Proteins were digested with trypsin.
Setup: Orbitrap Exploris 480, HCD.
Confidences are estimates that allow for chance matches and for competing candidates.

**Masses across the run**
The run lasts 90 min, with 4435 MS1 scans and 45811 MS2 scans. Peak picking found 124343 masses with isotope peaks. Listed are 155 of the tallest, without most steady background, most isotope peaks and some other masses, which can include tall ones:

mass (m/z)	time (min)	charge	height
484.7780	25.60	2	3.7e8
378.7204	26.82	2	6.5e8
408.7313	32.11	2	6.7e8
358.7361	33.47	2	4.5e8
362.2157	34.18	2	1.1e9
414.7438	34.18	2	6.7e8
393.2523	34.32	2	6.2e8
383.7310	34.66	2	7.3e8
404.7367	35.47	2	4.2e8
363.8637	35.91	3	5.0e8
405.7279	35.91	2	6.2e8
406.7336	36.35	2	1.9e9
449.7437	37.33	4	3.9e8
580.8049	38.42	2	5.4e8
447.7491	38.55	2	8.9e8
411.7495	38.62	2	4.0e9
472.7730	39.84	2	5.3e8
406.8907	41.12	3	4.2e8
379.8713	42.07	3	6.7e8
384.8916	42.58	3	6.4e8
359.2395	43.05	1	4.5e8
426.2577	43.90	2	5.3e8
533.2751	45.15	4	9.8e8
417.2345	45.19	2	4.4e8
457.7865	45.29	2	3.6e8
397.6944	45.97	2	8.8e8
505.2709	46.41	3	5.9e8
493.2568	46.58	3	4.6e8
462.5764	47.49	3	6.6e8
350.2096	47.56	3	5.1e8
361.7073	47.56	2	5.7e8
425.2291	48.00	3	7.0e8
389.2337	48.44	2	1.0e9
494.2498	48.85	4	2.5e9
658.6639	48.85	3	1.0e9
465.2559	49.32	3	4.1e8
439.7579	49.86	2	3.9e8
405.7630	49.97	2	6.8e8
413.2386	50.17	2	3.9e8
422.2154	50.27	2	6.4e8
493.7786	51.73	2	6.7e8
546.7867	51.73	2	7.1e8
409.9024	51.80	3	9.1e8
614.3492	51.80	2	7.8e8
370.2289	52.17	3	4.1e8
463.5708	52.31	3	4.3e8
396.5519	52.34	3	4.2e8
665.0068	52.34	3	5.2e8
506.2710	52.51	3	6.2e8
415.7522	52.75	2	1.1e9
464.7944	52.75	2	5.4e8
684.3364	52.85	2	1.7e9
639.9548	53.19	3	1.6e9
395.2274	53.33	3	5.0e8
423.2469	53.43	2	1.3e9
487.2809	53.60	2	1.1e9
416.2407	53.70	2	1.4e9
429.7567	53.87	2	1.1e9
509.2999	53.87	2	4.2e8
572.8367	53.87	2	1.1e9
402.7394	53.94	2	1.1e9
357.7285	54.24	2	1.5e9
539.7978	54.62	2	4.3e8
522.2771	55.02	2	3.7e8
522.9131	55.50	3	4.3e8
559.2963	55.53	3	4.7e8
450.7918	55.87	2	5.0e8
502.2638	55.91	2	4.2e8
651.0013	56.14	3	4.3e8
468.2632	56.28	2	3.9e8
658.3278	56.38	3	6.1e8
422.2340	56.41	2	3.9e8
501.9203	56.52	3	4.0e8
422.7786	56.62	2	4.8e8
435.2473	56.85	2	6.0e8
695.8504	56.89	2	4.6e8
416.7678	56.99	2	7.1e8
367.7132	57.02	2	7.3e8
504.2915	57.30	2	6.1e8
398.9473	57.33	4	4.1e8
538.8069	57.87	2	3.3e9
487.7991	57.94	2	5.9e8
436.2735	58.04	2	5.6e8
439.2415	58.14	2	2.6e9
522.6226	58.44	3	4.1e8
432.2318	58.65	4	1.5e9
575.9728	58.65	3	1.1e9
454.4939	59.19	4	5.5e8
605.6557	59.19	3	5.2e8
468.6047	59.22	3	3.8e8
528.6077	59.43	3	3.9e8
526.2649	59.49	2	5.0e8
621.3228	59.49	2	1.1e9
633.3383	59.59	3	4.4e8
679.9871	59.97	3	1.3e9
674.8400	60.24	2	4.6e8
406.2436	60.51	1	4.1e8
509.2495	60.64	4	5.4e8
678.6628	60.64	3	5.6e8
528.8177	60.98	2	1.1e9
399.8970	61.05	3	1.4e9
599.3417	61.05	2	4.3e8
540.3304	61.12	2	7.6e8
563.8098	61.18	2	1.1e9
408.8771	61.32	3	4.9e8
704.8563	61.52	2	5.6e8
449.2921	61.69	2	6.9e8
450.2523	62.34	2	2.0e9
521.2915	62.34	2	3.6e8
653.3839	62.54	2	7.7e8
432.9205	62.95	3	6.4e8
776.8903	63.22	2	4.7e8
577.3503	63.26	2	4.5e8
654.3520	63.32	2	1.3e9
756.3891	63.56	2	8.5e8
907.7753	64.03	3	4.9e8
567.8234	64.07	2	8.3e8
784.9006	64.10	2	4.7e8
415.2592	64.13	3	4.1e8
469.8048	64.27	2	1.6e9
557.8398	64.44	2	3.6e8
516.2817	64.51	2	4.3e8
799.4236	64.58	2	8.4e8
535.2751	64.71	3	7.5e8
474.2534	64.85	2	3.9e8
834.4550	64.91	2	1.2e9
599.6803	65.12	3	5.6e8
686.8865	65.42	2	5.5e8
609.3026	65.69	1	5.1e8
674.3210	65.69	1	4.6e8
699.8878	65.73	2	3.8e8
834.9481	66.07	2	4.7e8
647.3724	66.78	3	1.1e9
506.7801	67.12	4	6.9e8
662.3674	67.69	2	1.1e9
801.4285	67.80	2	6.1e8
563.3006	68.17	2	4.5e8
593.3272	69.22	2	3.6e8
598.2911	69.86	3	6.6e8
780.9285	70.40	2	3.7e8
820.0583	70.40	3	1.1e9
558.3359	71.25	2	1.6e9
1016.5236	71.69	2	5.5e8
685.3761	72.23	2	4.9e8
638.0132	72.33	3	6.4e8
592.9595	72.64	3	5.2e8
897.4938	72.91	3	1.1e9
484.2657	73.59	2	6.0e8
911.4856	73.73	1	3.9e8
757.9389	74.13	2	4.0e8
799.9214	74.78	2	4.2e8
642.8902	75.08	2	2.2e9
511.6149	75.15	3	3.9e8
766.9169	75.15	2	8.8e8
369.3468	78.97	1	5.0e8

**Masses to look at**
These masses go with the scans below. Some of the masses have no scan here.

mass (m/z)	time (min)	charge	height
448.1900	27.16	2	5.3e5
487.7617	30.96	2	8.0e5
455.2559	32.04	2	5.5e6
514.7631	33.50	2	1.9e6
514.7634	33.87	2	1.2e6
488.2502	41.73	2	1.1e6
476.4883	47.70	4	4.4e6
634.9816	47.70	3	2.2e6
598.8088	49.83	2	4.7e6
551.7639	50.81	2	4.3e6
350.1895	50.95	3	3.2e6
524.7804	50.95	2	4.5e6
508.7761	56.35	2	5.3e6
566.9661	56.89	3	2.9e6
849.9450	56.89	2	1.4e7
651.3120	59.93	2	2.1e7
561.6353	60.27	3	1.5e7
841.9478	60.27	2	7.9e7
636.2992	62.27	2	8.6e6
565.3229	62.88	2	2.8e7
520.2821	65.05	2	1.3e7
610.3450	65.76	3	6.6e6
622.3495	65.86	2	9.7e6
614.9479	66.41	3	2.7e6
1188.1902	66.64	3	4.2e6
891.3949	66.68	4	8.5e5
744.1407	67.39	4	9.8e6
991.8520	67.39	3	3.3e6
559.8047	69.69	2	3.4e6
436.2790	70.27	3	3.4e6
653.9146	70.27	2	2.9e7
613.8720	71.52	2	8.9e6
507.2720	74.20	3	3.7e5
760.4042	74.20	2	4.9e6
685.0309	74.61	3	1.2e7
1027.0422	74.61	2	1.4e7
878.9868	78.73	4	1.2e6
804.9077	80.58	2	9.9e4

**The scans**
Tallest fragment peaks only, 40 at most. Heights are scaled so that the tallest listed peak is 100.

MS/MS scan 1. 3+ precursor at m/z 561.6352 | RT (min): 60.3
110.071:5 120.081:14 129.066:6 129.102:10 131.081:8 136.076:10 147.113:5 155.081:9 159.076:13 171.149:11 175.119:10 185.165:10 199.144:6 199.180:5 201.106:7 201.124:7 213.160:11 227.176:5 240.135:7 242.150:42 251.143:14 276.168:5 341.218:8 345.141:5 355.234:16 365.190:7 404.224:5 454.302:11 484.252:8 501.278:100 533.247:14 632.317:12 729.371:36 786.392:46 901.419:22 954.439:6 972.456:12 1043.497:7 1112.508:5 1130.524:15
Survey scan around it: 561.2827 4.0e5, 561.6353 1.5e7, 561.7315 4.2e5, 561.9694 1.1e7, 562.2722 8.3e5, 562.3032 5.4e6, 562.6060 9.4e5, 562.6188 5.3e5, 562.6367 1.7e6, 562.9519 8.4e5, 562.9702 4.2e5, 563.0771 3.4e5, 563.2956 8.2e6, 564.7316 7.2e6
Identified fragments: 129.066 is b2 | 131.081 is int. SA-CO | 155.081 is int. GP | 159.076 is int. SA | 171.149 is int. VV-CO | 175.119 is y1 | 185.165 is int. LV-CO | 199.144 is int. VV | 199.180 is int. IL-CO | 213.160 is int. LV | 227.176 is int. IL | 242.150 is b3 | 251.143 is y4 2+ | 276.168 is y2 | 345.141 is int. SAAD | 355.234 is b4 | 365.190 is y6 2+ | 404.224 is y3 | 454.302 is b5 | 484.252 is y4-NH3 | 501.278 is y4 | 632.317 is y5 | 729.371 is y6 | 786.392 is y7 | 901.419 is y8 | 954.439 is y9-H2O | 972.456 is y9 | 1043.497 is y10 | 1112.508 is y11-H2O | 1130.524 is y11
Candidate sequences:
- GAILVVSAADGPMPQTR - 0.99

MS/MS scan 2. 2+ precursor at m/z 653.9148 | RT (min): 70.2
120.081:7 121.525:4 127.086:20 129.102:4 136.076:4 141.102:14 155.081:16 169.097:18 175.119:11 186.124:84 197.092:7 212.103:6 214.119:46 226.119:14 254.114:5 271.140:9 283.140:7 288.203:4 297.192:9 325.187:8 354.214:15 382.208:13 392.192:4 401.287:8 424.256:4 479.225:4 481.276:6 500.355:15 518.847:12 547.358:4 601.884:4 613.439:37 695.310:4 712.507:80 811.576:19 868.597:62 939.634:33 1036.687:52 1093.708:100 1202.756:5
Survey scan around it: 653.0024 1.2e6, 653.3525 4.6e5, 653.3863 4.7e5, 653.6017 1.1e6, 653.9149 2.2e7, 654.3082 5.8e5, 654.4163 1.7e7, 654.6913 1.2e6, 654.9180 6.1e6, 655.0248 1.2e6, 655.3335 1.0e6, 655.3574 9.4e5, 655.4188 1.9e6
Identified fragments: 127.086 is int. GP-CO | 141.102 is int. PA-CO | 155.081 is int. GP | 169.097 is int. PA | 175.119 is y1 | 186.124 is a2 | 197.092 is b2-NH3 | 214.119 is b2 | 226.119 is int. GPA | 254.114 is b3-NH3 | 271.140 is b3 | 283.140 is int. GPAG | 288.203 is y2 | 325.187 is int. VGPA | 401.287 is y3 | 424.256 is int. PAGVV | 479.225 is b6-NH3 | 500.355 is y4 | 518.847 is y10 2+ | 547.358 is y11 2+ | 613.439 is y5 | 712.507 is y6 | 811.576 is y7 | 868.597 is y8 | 939.634 is y9 | 1036.687 is y10 | 1093.708 is y11
Candidate sequences:
- NVGPAGVVIVIIR - 0.99

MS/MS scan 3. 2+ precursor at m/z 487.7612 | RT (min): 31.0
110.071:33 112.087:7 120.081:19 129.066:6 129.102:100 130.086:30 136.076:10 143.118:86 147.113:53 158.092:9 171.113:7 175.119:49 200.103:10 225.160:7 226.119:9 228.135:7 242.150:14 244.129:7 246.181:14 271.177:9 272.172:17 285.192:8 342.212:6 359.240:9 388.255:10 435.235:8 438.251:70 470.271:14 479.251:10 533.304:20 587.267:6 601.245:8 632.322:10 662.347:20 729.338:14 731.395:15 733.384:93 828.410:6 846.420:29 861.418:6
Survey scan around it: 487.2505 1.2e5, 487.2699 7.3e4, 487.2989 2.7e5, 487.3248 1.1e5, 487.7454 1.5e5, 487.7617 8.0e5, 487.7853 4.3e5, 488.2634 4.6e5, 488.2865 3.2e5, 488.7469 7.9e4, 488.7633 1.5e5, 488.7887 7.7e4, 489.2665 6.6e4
Identified fragments: 129.102 is y1-H2O | 130.086 is y1-NH3 | 147.113 is y1 | 226.119 is b2-H2O | 242.150 is int. AAV | 244.129 is b2 | 246.181 is y2 | 388.255 is y4 | 479.251 is parent-NH3 2+ | 587.267 is b5 | 632.322 is y6 | 729.338 is b7 | 731.395 is y7 | 828.410 is b8 | 846.420 is y8
Candidate sequences:
- KDVEN[Deamidated]AAVK - 0.98

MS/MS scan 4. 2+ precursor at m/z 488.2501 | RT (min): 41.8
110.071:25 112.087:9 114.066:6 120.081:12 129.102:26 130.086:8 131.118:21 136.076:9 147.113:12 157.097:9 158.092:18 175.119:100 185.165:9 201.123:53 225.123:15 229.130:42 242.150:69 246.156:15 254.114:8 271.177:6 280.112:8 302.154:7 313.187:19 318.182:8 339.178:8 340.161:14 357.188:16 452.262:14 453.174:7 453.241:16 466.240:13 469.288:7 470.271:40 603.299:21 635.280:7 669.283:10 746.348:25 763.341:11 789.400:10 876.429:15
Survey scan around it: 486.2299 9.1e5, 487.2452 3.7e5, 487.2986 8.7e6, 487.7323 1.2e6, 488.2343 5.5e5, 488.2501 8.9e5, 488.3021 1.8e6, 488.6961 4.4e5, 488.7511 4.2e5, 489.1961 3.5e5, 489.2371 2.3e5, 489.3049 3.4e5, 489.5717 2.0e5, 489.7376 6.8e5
Identified fragments: 112.087 is immonium R-NH3 | 158.092 is y1-NH3 | 175.119 is y1 | 185.165 is a2 | 453.241 is b4-NH3 | 635.280 is y5 | 763.341 is y6 | 876.429 is y7
Candidate sequences:
- VLQEAMER - 0.99

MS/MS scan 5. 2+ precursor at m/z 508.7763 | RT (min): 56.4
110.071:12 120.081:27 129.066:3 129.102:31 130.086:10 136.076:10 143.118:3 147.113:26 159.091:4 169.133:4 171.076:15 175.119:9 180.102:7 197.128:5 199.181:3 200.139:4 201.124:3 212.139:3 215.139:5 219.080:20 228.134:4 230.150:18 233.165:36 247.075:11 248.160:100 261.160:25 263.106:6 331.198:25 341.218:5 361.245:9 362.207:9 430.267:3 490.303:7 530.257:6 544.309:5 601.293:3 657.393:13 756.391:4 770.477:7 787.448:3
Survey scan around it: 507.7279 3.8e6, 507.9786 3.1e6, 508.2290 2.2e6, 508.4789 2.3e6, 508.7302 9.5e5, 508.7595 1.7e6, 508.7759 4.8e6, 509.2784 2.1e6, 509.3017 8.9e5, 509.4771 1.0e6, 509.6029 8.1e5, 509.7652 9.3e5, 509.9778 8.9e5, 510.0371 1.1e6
Identified fragments: 129.102 is y1-H2O | 130.086 is y1-NH3 | 147.113 is y1 | 219.080 is a2 | 247.075 is b2 | 331.198 is y3 | 341.218 is int. ILN | 430.267 is y4 | 544.309 is y5 | 657.393 is y6 | 770.477 is y7
Candidate sequences:
- DMILNVPSK - 0.99

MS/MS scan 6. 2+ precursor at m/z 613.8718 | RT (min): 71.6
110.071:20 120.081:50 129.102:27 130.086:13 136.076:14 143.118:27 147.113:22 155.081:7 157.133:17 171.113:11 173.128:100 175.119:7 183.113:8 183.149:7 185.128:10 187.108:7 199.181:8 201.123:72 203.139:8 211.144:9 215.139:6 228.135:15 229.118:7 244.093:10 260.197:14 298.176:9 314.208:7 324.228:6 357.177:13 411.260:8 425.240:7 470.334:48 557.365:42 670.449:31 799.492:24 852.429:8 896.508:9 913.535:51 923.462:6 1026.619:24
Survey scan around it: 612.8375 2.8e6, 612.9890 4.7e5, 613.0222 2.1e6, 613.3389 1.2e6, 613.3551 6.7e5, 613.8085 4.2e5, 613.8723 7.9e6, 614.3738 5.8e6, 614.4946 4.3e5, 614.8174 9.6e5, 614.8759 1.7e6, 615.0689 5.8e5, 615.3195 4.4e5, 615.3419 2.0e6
Identified fragments: 129.102 is y1-H2O | 130.086 is y1-NH3 | 147.113 is y1 | 173.128 is a2 | 183.113 is b2-H2O | 183.149 is int. PL-CO | 201.123 is b2 | 211.144 is int. PL | 228.135 is int. LN | 244.093 is int. NE | 260.197 is y2 | 298.176 is int. ISP | 314.208 is b3 | 324.228 is int. PLL | 357.177 is int. LNE | 411.260 is int. ISPL | 470.334 is y4 | 557.365 is y5 | 670.449 is y6 | 799.492 is y7 | 896.508 is y8-NH3 | 913.535 is y8 | 1026.619 is y9
Candidate sequences:
- SLLNEISPLLK - 0.99

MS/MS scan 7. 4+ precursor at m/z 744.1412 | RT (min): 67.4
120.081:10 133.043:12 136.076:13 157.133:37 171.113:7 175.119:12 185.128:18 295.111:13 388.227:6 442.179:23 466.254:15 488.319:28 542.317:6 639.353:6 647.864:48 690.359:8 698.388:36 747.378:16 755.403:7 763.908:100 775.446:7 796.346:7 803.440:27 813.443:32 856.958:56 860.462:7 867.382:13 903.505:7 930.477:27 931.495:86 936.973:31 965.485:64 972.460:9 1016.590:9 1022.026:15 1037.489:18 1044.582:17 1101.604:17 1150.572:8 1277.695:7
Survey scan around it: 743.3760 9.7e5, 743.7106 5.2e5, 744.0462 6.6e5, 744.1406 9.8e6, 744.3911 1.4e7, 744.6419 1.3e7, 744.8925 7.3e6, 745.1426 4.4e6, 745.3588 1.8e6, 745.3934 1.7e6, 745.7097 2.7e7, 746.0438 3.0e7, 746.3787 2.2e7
Identified fragments: 133.043 is immonium C(cam) | 136.076 is immonium Y | 157.133 is a2 | 171.113 is int. IG | 175.119 is y1 | 185.128 is b2 | 466.254 is b8 2+ | 488.319 is y4 | 542.317 is y9 2+ | 639.353 is y11-NH3 2+ | 647.864 is y11 2+ | 690.359 is b6 | 698.388 is y12 2+ | 755.403 is y13-NH3 2+ | 763.908 is y13 2+ | 775.446 is a7 | 803.440 is b7 | 813.443 is y14 2+ | 856.958 is y15 2+ | 903.505 is a8 | 930.477 is y24 3+ | 931.495 is b8 | 936.973 is y16 2+ | 965.485 is y17 2+ | 1016.590 is a9 | 1022.026 is y18 2+ | 1044.582 is b9 | 1101.604 is b10 | 1277.695 is y11-NH3
Candidate sequences:
- ALADRYLQIGC[Carbamidomethyl]SVMTPNPNRLDLLSR - 0.99

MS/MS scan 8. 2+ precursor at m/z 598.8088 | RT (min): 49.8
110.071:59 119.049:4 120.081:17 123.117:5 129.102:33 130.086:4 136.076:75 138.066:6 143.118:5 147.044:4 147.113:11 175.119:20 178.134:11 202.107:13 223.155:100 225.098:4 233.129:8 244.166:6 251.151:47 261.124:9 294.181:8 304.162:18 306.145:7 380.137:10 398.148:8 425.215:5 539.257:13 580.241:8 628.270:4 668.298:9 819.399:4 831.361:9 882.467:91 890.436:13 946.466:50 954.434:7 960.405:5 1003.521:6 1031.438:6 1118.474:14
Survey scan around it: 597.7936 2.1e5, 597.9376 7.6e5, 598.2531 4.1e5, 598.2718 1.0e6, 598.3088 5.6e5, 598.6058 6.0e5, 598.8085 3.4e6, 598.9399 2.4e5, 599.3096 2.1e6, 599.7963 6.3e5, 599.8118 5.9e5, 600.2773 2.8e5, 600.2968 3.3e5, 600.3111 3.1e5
Identified fragments: 110.071 is immonium H | 175.119 is y1 | 223.155 is a2 | 251.151 is b2 | 304.162 is y2 | 425.215 is y7 2+ | 882.467 is y8-CH4SO | 946.466 is y8
Candidate sequences:
- HIPLGM[Oxidation]LDER - 0.90
Likely also present: YPYLHSAEYENSYR, charge 3, m/z 597.94; its peaks: 261.124 is b2 | 539.257 is y4 | 668.298 is y5 | 831.361 is y6 | 960.405 is y7 | 1031.438 is y8 | 1118.474 is y9

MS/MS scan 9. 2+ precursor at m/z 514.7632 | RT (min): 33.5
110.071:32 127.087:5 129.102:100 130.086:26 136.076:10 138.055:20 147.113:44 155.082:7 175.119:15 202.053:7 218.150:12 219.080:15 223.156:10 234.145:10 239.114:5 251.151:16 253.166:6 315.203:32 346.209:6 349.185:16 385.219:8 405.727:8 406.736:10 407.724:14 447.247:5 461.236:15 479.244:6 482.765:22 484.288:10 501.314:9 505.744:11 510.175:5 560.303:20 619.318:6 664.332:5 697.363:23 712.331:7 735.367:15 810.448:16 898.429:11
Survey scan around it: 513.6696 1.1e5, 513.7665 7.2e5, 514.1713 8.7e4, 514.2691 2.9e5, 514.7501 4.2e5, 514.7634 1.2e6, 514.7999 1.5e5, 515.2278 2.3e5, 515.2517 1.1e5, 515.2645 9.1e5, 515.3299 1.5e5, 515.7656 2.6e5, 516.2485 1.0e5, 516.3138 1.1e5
Identified fragments: 110.071 is immonium H | 129.102 is y1-H2O | 130.086 is y1-NH3 | 147.113 is y1 | 155.082 is b2-CH4SO | 218.150 is y2 | 219.080 is b2 | 346.209 is y3 | 349.185 is y6 2+ | 405.727 is y7 2+ | 447.247 is y8-CH4SO 2+ | 461.236 is y4 | 479.244 is y8 2+ | 482.765 is parent-CH4SO 2+ | 560.303 is y5 | 619.318 is b6-CH4SO | 697.363 is y6 | 810.448 is y7
Candidate sequences:
- AM[Oxidation]LHVDQAK - 0.99

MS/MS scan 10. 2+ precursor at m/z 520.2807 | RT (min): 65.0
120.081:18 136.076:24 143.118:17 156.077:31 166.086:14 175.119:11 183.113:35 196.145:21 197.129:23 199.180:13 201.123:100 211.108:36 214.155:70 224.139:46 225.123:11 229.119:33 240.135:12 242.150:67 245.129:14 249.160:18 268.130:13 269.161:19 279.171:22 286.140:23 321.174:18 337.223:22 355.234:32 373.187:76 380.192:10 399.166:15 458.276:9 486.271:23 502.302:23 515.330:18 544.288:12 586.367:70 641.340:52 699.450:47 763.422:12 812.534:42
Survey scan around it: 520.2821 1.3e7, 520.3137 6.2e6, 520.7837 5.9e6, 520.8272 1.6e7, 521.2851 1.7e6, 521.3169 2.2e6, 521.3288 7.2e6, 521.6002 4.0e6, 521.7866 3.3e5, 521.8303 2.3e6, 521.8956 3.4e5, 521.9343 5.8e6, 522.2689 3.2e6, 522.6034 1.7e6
Identified fragments: 120.081 is immonium F | 156.077 is y1 | 201.123 is a2 | 211.108 is b2-H2O | 229.119 is b2 | 268.130 is b3-H2O | 269.161 is y2 | 286.140 is b3 | 321.174 is y5 2+ | 373.187 is int. PFQ | 380.192 is y3-NH3 | 486.271 is int. LPFQ | 544.288 is y4 | 641.340 is y5
Candidate sequences:
- EVGLPFQIH - 0.99

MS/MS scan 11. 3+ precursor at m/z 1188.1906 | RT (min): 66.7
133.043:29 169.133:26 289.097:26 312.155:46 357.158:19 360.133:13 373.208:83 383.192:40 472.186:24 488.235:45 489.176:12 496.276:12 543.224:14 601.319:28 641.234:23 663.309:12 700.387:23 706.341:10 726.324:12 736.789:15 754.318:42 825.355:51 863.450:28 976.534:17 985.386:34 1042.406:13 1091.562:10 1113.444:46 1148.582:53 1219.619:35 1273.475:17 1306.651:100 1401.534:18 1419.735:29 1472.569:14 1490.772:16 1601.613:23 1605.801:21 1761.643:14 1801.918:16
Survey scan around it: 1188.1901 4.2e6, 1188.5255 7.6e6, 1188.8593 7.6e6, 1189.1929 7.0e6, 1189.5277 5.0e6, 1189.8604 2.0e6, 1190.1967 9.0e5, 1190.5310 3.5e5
Identified fragments: 133.043 is immonium C(cam) | 289.097 is int. C[Carbamidomethyl]Q | 312.155 is int. PVD | 357.158 is int. C[Carbamidomethyl]PV | 360.133 is int. AC[Carbamidomethyl]Q | 373.208 is y3 | 383.192 is int. PVDA | 472.186 is int. C[Carbamidomethyl]PVD | 488.235 is y4 | 489.176 is int. C[Carbamidomethyl]QAE | 496.276 is int. PVDAI | 601.319 is y5 | 641.234 is b5 | 700.387 is y6 | 726.324 is a6 | 736.789 is b13 2+ | 754.318 is b6 | 825.355 is b7 | 863.450 is y7 | 976.534 is y8 | 985.386 is b8 | 1042.406 is b9 | 1091.562 is y9 | 1113.444 is b10 | 1148.582 is y10 | 1219.619 is y11 | 1273.475 is b11 | 1306.651 is y12 | 1401.534 is b12 | 1419.735 is y13 | 1472.569 is b13 | 1490.772 is y14 | 1601.613 is b14 | 1605.801 is y15 | 1761.643 is b15 | 1801.918 is y17
Candidate sequences:
- IHDDC[Carbamidomethyl]IAC[Carbamidomethyl]GAC[Carbamidomethyl]QAEC[Carbamidomethyl]PVDAISAGDIYVIDPEK - 0.99

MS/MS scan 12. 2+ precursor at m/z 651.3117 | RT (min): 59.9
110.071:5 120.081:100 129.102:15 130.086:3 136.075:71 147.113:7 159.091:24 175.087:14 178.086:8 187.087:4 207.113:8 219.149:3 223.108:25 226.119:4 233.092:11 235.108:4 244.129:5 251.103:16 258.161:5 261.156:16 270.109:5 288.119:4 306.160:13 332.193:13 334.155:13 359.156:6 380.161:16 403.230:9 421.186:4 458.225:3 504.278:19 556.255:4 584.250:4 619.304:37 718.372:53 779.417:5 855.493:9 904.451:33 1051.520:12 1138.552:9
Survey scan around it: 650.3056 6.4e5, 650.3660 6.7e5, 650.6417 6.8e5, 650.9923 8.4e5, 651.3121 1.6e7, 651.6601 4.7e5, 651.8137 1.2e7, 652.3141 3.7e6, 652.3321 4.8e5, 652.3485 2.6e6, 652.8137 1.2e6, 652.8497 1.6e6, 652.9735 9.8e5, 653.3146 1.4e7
Identified fragments: 120.081 is immonium F | 129.102 is y1-H2O | 130.086 is y1-NH3 | 136.075 is immonium Y | 147.113 is y1 | 159.091 is immonium W | 207.113 is int. SF-CO | 223.108 is a2 | 233.092 is b2-H2O | 235.108 is int. SF | 244.129 is y2-NH3 | 251.103 is b2 | 261.156 is y2 | 270.109 is int. DTA-H2O | 288.119 is int. DTA | 306.160 is int. FW-CO | 332.193 is y3 | 334.155 is int. FW | 359.156 is int. DTAA | 380.161 is b3-H2O | 403.230 is y4 | 421.186 is int. SFW | 504.278 is y5 | 556.255 is a4 | 584.250 is b4 | 619.304 is y6 | 718.372 is y7 | 904.451 is y8 | 1051.520 is y9 | 1138.552 is y10
Candidate sequences:
- YSFWVDTAANK - 0.99

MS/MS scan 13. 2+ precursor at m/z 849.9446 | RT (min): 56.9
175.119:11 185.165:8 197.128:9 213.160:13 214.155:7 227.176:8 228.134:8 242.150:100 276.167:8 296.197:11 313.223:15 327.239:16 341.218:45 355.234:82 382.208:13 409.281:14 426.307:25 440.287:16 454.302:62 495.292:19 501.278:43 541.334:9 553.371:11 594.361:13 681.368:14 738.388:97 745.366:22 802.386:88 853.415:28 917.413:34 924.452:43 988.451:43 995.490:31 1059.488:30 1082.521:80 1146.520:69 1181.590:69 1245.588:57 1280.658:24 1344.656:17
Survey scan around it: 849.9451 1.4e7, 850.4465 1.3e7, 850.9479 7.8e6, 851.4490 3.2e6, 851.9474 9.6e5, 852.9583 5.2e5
Relative to scan 1, the neutral mass is about 15.99 Da heavier. Recurring here: scan 1's b3, b4, b5, y1, y2 and y4. Moved by the same mass: scan 1's y6 to 745.366, y7 to 802.386, y8 to 917.413, y9 to 988.451, y10 to 1059.488.
Identified fragments: 175.119 is y1 | 185.165 is int. LV-CO | 213.160 is int. LV | 214.155 is a3 | 227.176 is int. IL | 242.150 is b3 | 276.167 is y2 | 327.239 is a4 | 355.234 is b4 | 426.307 is a5 | 454.302 is b5 | 501.278 is y4 | 553.371 is b6 | 681.368 is y6-CH4SO | 738.388 is y7-CH4SO | 745.366 is y6 | 802.386 is y7 | 853.415 is y8-CH4SO | 917.413 is y8 | 924.452 is y9-CH4SO | 988.451 is y9 | 995.490 is y10-CH4SO | 1059.488 is y10 | 1082.521 is y11-CH4SO | 1146.520 is y11 | 1181.590 is y12-CH4SO | 1245.588 is y12 | 1280.658 is y13-CH4SO | 1344.656 is y13
Candidate sequences:
- GAILVVSAADGPM[Oxidation]PQTR - 0.98

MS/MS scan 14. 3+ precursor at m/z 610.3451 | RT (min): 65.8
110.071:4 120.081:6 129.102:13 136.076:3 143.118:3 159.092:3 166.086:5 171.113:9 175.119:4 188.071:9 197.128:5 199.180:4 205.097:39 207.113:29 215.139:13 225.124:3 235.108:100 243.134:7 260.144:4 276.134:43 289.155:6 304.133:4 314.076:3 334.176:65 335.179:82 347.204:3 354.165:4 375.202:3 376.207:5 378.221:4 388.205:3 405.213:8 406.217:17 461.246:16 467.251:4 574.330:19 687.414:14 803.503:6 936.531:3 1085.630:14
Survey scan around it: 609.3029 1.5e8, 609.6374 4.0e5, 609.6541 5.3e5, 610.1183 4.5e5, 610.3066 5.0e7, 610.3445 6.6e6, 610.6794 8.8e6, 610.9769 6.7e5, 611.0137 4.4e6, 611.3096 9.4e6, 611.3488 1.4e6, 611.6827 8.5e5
Identified fragments: 175.119 is y1 | 215.139 is a2 | 225.124 is b2-H2O | 243.134 is b2 | 347.204 is y3 | 354.165 is b3-H2O | 461.246 is y4 | 467.251 is b4-H2O | 574.330 is y5 | 687.414 is y6 | 1085.630 is y10
Candidate sequences:
- ELELMKPTSILINTAR - 0.90

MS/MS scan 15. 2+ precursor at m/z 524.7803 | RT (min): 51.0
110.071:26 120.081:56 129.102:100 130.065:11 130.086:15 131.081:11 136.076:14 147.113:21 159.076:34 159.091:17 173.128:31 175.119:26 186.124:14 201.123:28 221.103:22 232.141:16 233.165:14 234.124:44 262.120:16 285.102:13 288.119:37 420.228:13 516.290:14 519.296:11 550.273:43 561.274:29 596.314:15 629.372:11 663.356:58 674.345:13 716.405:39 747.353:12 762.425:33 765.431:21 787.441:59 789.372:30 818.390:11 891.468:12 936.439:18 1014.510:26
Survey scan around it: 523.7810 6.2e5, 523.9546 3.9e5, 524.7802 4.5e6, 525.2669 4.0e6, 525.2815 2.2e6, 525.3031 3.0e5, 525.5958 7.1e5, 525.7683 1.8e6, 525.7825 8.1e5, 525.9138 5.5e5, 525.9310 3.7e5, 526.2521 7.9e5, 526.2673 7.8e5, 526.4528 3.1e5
Identified fragments: 120.081 is immonium F | 175.119 is y1 | 234.124 is a2 | 262.120 is b2 | 516.290 is y4 | 629.372 is y5 | 716.405 is y6 | 787.441 is y7
Candidate sequences:
- NFASLQNVR - 0.99

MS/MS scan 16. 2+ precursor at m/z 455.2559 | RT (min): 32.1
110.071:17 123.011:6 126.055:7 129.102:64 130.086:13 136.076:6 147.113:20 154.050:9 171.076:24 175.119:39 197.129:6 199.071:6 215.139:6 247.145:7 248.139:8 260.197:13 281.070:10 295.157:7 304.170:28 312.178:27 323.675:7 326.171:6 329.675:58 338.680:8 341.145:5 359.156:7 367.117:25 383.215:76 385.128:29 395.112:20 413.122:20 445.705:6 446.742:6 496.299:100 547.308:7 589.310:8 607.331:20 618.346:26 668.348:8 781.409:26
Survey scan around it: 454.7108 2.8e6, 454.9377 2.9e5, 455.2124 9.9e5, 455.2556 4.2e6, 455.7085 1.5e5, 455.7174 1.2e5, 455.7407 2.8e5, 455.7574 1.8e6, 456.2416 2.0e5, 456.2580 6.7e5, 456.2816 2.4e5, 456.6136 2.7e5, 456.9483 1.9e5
Identified fragments: 129.102 is y1-H2O | 130.086 is y1-NH3 | 136.076 is immonium Y | 147.113 is y1 | 260.197 is y2 | 446.742 is parent-NH3 2+ | 618.346 is y5 | 781.409 is y6
Candidate sequences:
- KYTEQLK - 0.75
- none of these - 0.25

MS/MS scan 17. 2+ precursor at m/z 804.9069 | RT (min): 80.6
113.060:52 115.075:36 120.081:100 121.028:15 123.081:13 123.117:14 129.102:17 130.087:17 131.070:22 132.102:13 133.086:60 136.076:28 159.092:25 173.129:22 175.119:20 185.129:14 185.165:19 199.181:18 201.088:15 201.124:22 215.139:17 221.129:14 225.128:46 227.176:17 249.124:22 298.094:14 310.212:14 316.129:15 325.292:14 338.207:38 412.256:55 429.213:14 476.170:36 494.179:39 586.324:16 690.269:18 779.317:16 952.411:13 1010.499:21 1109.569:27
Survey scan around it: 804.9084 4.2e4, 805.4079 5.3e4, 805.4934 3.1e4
Identified fragments: no ion series assigned
Candidate sequences: no reliable match

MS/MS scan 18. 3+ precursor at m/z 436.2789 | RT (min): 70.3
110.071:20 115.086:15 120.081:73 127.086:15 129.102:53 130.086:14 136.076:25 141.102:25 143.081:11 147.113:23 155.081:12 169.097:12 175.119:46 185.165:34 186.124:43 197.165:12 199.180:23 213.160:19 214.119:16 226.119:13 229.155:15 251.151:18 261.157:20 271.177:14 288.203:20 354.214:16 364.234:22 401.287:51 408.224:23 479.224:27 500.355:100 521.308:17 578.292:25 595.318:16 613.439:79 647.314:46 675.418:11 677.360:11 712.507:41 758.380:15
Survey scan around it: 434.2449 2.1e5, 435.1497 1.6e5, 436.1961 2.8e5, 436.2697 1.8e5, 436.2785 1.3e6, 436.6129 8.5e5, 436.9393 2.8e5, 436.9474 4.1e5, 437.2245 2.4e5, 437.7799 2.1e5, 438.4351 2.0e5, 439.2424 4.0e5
Same neutral mass as scan 2, in a different charge state and at about the same time. Shared peaks include that scan's b2, y1, y2, y3, y4, y5 and y6.
Identified fragments: 127.086 is int. GP-CO | 141.102 is int. PA-CO | 155.081 is int. GP | 169.097 is int. PA | 175.119 is y1 | 185.165 is int. VI-CO | 186.124 is a2 | 213.160 is int. VI | 214.119 is b2 | 226.119 is int. GPA | 271.177 is y2-NH3 | 288.203 is y2 | 401.287 is y3 | 479.224 is b6-NH3 | 500.355 is y4 | 578.292 is b7-NH3 | 595.318 is b7 | 613.439 is y5 | 677.360 is b8-NH3 | 712.507 is y6
Candidate sequences:
- NVGPAGVVIVIIR - 0.99

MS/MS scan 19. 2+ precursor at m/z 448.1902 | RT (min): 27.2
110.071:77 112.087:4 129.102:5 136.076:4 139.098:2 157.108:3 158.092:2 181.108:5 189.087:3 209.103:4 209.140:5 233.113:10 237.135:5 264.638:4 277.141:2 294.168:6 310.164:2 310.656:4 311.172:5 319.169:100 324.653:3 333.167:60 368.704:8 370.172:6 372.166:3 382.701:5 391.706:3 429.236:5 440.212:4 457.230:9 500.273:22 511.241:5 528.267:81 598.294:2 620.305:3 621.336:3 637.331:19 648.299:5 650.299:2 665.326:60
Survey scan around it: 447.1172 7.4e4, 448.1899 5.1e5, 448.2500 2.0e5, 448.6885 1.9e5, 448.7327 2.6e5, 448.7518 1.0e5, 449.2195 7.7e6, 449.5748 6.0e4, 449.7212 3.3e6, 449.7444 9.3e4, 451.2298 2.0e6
Identified fragments: no ion series assigned
Candidate sequences: none found

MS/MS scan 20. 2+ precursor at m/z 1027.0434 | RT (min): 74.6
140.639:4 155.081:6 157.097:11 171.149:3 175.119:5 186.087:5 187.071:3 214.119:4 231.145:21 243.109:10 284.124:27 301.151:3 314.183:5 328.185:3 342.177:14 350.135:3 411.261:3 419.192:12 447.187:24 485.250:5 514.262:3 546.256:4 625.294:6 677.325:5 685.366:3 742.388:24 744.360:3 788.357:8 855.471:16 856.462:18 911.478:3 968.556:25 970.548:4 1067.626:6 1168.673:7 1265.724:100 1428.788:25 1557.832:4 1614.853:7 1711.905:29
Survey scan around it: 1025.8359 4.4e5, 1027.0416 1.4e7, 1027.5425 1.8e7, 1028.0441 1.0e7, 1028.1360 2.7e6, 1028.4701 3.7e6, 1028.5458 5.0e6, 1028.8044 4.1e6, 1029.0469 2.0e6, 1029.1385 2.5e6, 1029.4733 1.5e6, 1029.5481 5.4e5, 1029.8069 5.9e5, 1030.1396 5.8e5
Identified fragments: 155.081 is int. PG | 157.097 is b2 | 175.119 is y1 | 186.087 is int. GQ | 187.071 is int. GE | 214.119 is b3 | 243.109 is int. GGQ | 284.124 is int. PGE | 314.183 is a4 | 342.177 is b4 | 350.135 is int. GEY | 411.261 is int. PTVL | 447.187 is int. PGEY | 485.250 is y3 | 625.294 is b7 | 685.366 is y5 | 742.388 is y6 | 788.357 is b8 | 855.471 is y7 | 856.462 is y15 2+ | 911.478 is y16-H2O 2+ | 968.556 is y8 | 1067.626 is y9 | 1168.673 is y10 | 1265.724 is y11 | 1428.788 is y12 | 1557.832 is y13 | 1614.853 is y14 | 1711.905 is y15
Candidate sequences:
- VGGQPGEYPTVLIGSIFYR - 0.99

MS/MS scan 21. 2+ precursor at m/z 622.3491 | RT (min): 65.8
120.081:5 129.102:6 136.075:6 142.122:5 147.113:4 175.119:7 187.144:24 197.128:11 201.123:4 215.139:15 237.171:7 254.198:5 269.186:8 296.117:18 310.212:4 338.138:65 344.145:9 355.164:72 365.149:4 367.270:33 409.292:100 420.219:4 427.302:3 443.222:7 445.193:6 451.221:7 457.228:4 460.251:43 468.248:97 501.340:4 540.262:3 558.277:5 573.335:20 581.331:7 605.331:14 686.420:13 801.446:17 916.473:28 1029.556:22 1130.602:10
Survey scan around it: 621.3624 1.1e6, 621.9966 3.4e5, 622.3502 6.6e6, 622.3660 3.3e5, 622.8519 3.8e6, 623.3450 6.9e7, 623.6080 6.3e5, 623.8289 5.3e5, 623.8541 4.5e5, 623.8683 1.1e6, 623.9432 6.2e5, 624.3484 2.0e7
Identified fragments: 175.119 is y1 | 187.144 is a2 | 197.128 is b2-H2O | 215.139 is b2 | 310.212 is b3-H2O | 344.145 is int. LDD | 443.222 is y4-NH3 | 445.193 is int. TLDD | 457.228 is int. LDDI | 460.251 is y4 | 540.262 is b5-H2O | 558.277 is b5 | 573.335 is y5 | 686.420 is y6 | 801.446 is y7 | 916.473 is y8 | 1029.556 is y9 | 1130.602 is y10
Candidate sequences:
- ITLDDIIPSTR - 0.99

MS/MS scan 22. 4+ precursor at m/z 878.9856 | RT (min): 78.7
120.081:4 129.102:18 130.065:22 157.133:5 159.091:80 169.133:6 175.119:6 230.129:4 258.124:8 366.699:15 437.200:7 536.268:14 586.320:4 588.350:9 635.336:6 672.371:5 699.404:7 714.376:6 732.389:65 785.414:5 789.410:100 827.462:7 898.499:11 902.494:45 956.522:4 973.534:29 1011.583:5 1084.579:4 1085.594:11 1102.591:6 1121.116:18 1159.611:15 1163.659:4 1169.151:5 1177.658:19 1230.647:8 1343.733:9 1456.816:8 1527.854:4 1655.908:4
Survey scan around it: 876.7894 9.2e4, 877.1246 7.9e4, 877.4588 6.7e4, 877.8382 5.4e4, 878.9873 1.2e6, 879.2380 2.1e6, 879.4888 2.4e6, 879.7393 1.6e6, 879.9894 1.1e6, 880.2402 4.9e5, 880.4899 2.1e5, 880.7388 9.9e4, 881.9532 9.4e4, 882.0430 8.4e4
Identified fragments: 120.081 is immonium F | 129.102 is a2 | 159.091 is immonium W | 175.119 is y1 | 230.129 is int. WA-CO | 258.124 is int. WA | 366.699 is y6 2+ | 437.200 is y3 | 536.268 is y4 | 588.350 is b6 | 635.336 is y5 | 672.371 is b13 2+ | 732.389 is y6 | 789.410 is y7 | 902.494 is y8 | 956.522 is b10-NH3 | 1084.579 is b11-H2O | 1085.594 is b21 2+ | 1102.591 is b11 | 1121.116 is b22 2+ | 1159.611 is y10 | 1169.151 is b23-NH3 2+ | 1177.658 is b23 2+ | 1230.647 is b12 | 1343.733 is b13 | 1456.816 is b14 | 1527.854 is b15 | 1655.908 is b16
Candidate sequences:
- GVKGFVTNGLEQIIAQGTKIDAIWAIGPVVMMR - 0.99

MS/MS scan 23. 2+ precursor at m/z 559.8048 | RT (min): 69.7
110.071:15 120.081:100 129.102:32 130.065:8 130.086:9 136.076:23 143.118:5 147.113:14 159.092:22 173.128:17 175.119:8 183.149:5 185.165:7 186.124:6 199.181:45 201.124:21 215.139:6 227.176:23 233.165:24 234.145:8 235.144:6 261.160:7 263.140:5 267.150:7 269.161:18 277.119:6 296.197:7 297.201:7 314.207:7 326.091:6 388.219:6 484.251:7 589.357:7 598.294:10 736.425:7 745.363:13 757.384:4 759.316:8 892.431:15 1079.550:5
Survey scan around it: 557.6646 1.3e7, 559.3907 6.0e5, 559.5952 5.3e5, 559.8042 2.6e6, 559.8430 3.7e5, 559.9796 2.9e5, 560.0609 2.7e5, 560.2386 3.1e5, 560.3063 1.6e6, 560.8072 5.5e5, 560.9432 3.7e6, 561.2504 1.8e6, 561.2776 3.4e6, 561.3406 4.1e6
Identified fragments: 110.071 is immonium H | 120.081 is immonium F | 199.181 is a2 | 227.176 is b2 | 233.165 is int. LF-CO | 261.160 is int. LF | 269.161 is y2 | 484.251 is y5 | 598.294 is y6 | 745.363 is y7 | 892.431 is y8
Candidate sequences:
- LLFFNSGAHL - 0.99

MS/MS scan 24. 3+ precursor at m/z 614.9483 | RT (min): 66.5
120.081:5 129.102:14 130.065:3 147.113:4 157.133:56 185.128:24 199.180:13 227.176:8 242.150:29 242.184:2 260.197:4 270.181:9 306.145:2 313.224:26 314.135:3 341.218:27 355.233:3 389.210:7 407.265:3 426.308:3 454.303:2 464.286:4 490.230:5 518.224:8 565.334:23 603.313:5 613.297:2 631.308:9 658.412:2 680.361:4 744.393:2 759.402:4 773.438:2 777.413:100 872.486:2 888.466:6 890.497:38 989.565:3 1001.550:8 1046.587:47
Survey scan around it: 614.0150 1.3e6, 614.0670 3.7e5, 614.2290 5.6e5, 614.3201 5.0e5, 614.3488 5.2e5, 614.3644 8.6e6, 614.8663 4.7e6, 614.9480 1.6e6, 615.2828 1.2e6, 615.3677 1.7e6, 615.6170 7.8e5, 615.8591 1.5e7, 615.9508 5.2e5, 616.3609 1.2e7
Identified fragments: no ion series assigned
Candidate sequences: not identified

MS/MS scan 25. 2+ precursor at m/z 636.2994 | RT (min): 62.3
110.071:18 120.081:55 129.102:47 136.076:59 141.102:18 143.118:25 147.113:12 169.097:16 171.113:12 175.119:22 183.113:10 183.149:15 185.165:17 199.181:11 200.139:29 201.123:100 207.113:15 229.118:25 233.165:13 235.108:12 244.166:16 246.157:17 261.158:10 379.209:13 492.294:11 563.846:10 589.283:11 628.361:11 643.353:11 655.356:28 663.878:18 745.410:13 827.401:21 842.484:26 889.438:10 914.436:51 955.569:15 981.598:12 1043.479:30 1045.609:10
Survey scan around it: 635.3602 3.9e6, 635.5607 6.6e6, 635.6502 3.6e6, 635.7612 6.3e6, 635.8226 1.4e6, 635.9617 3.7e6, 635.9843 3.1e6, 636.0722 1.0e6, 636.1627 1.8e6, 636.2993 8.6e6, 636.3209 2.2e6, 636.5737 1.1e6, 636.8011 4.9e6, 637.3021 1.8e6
Identified fragments: 120.081 is immonium F | 136.076 is immonium Y | 175.119 is y1 | 201.123 is a2 | 229.118 is b2 | 233.165 is int. LF-CO | 261.158 is int. LF | 379.209 is y3 | 492.294 is y4 | 655.356 is y5 | 827.401 is y7 | 914.436 is y8 | 1043.479 is y9
Candidate sequences:
- DLESGDYLFGR - 0.99

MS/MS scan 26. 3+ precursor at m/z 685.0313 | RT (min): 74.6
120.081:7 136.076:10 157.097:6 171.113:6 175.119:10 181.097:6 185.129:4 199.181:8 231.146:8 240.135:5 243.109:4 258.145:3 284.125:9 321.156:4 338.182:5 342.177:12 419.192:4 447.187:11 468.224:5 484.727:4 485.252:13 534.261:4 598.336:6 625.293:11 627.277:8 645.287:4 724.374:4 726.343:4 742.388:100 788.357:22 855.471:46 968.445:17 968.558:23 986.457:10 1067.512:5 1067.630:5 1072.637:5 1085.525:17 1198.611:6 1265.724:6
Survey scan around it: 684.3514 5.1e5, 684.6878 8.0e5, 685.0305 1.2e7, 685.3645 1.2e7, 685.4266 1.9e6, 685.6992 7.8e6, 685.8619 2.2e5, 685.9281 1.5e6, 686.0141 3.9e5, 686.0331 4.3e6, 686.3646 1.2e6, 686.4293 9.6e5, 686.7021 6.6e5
The same neutral mass as scan 20, in a different charge state and at about the same time. Recurring here: scan 20's b8, y1, y3, y6, y7, y8, y9 and y11.
Identified fragments: 120.081 is immonium F | 136.076 is immonium Y | 157.097 is b2 | 171.113 is int. IG | 175.119 is y1 | 240.135 is int. IGS-H2O | 243.109 is int. GGQ | 258.145 is int. IGS | 284.125 is int. PGE | 321.156 is y2-NH3 | 338.182 is y2 | 342.177 is b4 | 447.187 is int. PGEY | 468.224 is y3-NH3 | 485.252 is y3 | 598.336 is y4 | 625.293 is b7 | 645.287 is int. PGEYPT | 724.374 is y6-H2O | 742.388 is y6 | 788.357 is b8 | 855.471 is y7 | 968.445 is b10-H2O | 968.558 is y8 | 986.457 is b10 | 1067.512 is b11-H2O | 1067.630 is y9 | 1085.525 is b11 | 1198.611 is b12 | 1265.724 is y11
Candidate sequences:
- VGGQPGEYPTVLIGSIFYR - 0.99

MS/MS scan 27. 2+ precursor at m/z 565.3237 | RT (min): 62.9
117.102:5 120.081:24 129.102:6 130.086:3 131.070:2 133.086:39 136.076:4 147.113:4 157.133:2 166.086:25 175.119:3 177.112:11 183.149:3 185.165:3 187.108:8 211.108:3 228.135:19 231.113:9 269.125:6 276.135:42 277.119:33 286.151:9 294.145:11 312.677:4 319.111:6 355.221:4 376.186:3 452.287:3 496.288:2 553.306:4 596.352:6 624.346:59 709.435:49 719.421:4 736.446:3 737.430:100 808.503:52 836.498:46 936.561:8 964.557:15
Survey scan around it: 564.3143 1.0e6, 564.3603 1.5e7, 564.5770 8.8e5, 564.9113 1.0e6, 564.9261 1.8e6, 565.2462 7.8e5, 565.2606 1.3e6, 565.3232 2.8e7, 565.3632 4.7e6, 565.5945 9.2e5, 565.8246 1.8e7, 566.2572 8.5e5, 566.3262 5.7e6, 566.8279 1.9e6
Identified fragments: 120.081 is immonium F | 166.086 is y1 | 228.135 is int. VQ | 269.125 is b2-NH3 | 276.135 is y2-H2O | 277.119 is y2-NH3 | 286.151 is b2 | 294.145 is y2 | 312.677 is b6 2+ | 376.186 is y3-NH3 | 452.287 is int. PIGAI | 496.288 is b4 | 553.306 is b5 | 596.352 is a6 | 624.346 is b6 | 709.435 is a7 | 719.421 is b7-H2O | 737.430 is b7 | 808.503 is a8 | 836.498 is b8 | 936.561 is a9 | 964.557 is b9
Candidate sequences:
- ERPIGAIVQF - 0.99

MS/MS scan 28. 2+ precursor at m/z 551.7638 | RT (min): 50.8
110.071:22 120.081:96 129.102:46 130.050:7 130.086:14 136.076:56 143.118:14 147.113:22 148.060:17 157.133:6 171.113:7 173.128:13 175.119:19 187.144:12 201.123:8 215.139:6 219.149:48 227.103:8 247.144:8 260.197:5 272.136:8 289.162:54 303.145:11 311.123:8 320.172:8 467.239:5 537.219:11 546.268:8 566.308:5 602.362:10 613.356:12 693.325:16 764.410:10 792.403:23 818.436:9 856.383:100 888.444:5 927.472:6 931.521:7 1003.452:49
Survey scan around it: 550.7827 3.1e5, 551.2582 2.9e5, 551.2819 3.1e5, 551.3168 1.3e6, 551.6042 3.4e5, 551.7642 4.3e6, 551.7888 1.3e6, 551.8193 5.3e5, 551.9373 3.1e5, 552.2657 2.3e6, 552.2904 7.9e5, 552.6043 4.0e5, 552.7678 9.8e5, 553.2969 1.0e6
Identified fragments: 120.081 is immonium F | 130.050 is y1-H2O | 136.076 is immonium Y | 148.060 is y1 | 219.149 is a2 | 227.103 is int. PE | 247.144 is b2 | 311.123 is y2 | 320.172 is int. YR | 467.239 is int. FYR | 537.219 is y4 | 546.268 is int. YRPE | 566.308 is b4 | 693.325 is y5 | 764.410 is a6 | 792.403 is b6 | 856.383 is y6 | 1003.452 is y7
Candidate sequences:
- VFYRPEYE - 0.99

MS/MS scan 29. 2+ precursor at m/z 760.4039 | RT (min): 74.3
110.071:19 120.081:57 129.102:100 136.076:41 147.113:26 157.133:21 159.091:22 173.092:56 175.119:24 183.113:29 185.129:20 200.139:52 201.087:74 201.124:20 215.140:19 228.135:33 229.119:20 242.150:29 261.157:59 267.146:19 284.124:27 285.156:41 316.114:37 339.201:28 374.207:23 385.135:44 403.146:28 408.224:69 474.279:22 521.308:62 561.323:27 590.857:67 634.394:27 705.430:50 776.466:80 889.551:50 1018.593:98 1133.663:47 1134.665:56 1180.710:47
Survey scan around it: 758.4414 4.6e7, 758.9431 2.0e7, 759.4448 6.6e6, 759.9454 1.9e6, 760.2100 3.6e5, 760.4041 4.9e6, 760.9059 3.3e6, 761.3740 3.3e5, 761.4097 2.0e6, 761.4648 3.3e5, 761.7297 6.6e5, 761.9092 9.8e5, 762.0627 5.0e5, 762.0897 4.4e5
Identified fragments: 120.081 is immonium F | 129.102 is y1-H2O | 147.113 is y1 | 157.133 is int. IA-CO | 173.092 is a2 | 185.129 is int. IA | 201.087 is b2 | 201.124 is int. VE-CO | 229.119 is int. VE | 261.157 is y3 | 316.114 is b3 | 385.135 is b4-H2O | 403.146 is b4 | 408.224 is y4 | 521.308 is y5 | 634.394 is y6 | 705.430 is y7 | 776.466 is y8 | 889.551 is y9 | 1018.593 is y10
Candidate sequences:
- AEDSVEIAAILFGGK - 0.99

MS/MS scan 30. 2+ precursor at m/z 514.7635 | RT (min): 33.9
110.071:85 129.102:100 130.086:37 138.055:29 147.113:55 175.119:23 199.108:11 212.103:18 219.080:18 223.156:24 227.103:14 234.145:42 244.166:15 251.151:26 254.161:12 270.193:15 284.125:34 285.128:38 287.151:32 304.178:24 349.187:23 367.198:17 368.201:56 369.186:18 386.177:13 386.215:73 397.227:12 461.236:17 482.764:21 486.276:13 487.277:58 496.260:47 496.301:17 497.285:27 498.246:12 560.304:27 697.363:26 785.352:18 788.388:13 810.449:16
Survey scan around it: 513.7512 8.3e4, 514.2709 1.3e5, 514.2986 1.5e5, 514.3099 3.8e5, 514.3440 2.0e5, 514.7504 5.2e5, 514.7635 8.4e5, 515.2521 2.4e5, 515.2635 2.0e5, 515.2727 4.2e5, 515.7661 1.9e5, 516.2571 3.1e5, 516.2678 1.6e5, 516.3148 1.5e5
The same precursor as scan 9 and at about the same time. Recurring here: scan 9's b2, y1, y4, y5, y6, y6 2+ and y7.
Identified fragments: 110.071 is immonium H | 129.102 is y1-H2O | 130.086 is y1-NH3 | 147.113 is y1 | 219.080 is b2 | 349.187 is y6 2+ | 461.236 is y4 | 482.764 is parent-CH4SO 2+ | 560.304 is y5 | 697.363 is y6 | 810.449 is y7
Candidate sequences:
- AM[Oxidation]LHVDQAK - 0.99

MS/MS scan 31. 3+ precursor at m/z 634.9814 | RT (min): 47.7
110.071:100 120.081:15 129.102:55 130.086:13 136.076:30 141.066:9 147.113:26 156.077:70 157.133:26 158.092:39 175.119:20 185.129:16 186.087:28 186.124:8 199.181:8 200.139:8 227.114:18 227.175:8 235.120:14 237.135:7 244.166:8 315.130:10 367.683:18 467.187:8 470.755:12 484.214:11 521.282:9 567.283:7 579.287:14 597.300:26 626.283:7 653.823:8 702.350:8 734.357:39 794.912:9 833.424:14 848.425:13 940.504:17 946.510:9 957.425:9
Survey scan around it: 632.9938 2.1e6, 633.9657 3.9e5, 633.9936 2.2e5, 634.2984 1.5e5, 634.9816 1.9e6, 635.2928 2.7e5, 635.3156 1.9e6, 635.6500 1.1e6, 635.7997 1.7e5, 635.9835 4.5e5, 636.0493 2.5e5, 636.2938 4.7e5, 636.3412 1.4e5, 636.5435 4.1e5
Identified fragments: 110.071 is immonium H | 156.077 is y1 | 158.092 is a2 | 186.087 is b2 | 186.124 is int. GK | 227.114 is y2 | 237.135 is int. VH | 315.130 is b3 | 367.683 is y6 2+ | 467.187 is y4-NH3 | 484.214 is y4 | 579.287 is y5-H2O | 597.300 is y5 | 653.823 is b12 2+ | 702.350 is y12 2+ | 734.357 is y6 | 794.912 is y14 2+ | 833.424 is y7 | 946.510 is y8 | 957.425 is b9
Candidate sequences:
- NAEGKDDVQLVHIQEAH - 0.99

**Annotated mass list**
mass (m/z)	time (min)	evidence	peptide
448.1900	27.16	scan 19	unknown
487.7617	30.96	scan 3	KDVEN[Deamidated]AAVK
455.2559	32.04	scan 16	KYTEQLK (uncertain)
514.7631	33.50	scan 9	AM[Oxidation]LHVDQAK
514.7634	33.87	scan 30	AM[Oxidation]LHVDQAK
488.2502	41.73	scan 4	VLQEAMER
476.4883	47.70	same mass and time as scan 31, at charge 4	NAEGKDDVQLVHIQEAH
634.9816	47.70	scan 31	NAEGKDDVQLVHIQEAH
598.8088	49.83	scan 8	HIPLGM[Oxidation]LDER
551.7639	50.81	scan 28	VFYRPEYE
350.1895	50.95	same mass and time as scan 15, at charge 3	NFASLQNVR
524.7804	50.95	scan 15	NFASLQNVR
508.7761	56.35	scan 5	DMILNVPSK
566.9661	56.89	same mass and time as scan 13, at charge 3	GAILVVSAADGPM[Oxidation]PQTR
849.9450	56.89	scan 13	GAILVVSAADGPM[Oxidation]PQTR
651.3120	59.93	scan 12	YSFWVDTAANK
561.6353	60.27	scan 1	GAILVVSAADGPMPQTR
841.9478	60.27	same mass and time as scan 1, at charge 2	GAILVVSAADGPMPQTR
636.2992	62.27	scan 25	DLESGDYLFGR
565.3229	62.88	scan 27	ERPIGAIVQF
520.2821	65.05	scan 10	EVGLPFQIH
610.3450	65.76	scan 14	ELELMKPTSILINTAR
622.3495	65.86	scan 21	ITLDDIIPSTR
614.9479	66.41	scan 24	unknown
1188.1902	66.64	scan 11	IHDDC[Carbamidomethyl]IAC[Carbamidomethyl]GAC[Carbamidomethyl]QAEC[Carbamidomethyl]PVDAISAGDIYVIDPEK
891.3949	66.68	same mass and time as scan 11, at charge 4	IHDDC[Carbamidomethyl]IAC[Carbamidomethyl]GAC[Carbamidomethyl]QAEC[Carbamidomethyl]PVDAISAGDIYVIDPEK
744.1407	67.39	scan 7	ALADRYLQIGC[Carbamidomethyl]SVMTPNPNRLDLLSR
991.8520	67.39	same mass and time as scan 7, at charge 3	ALADRYLQIGC[Carbamidomethyl]SVMTPNPNRLDLLSR
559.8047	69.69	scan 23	LLFFNSGAHL
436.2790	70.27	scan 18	NVGPAGVVIVIIR
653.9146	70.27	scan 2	NVGPAGVVIVIIR
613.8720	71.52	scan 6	SLLNEISPLLK
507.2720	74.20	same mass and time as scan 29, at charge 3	AEDSVEIAAILFGGK
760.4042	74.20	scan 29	AEDSVEIAAILFGGK
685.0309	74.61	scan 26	VGGQPGEYPTVLIGSIFYR
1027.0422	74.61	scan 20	VGGQPGEYPTVLIGSIFYR
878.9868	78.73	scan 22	GVKGFVTNGLEQIIAQGTKIDAIWAIGPVVMMR
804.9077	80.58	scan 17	unknown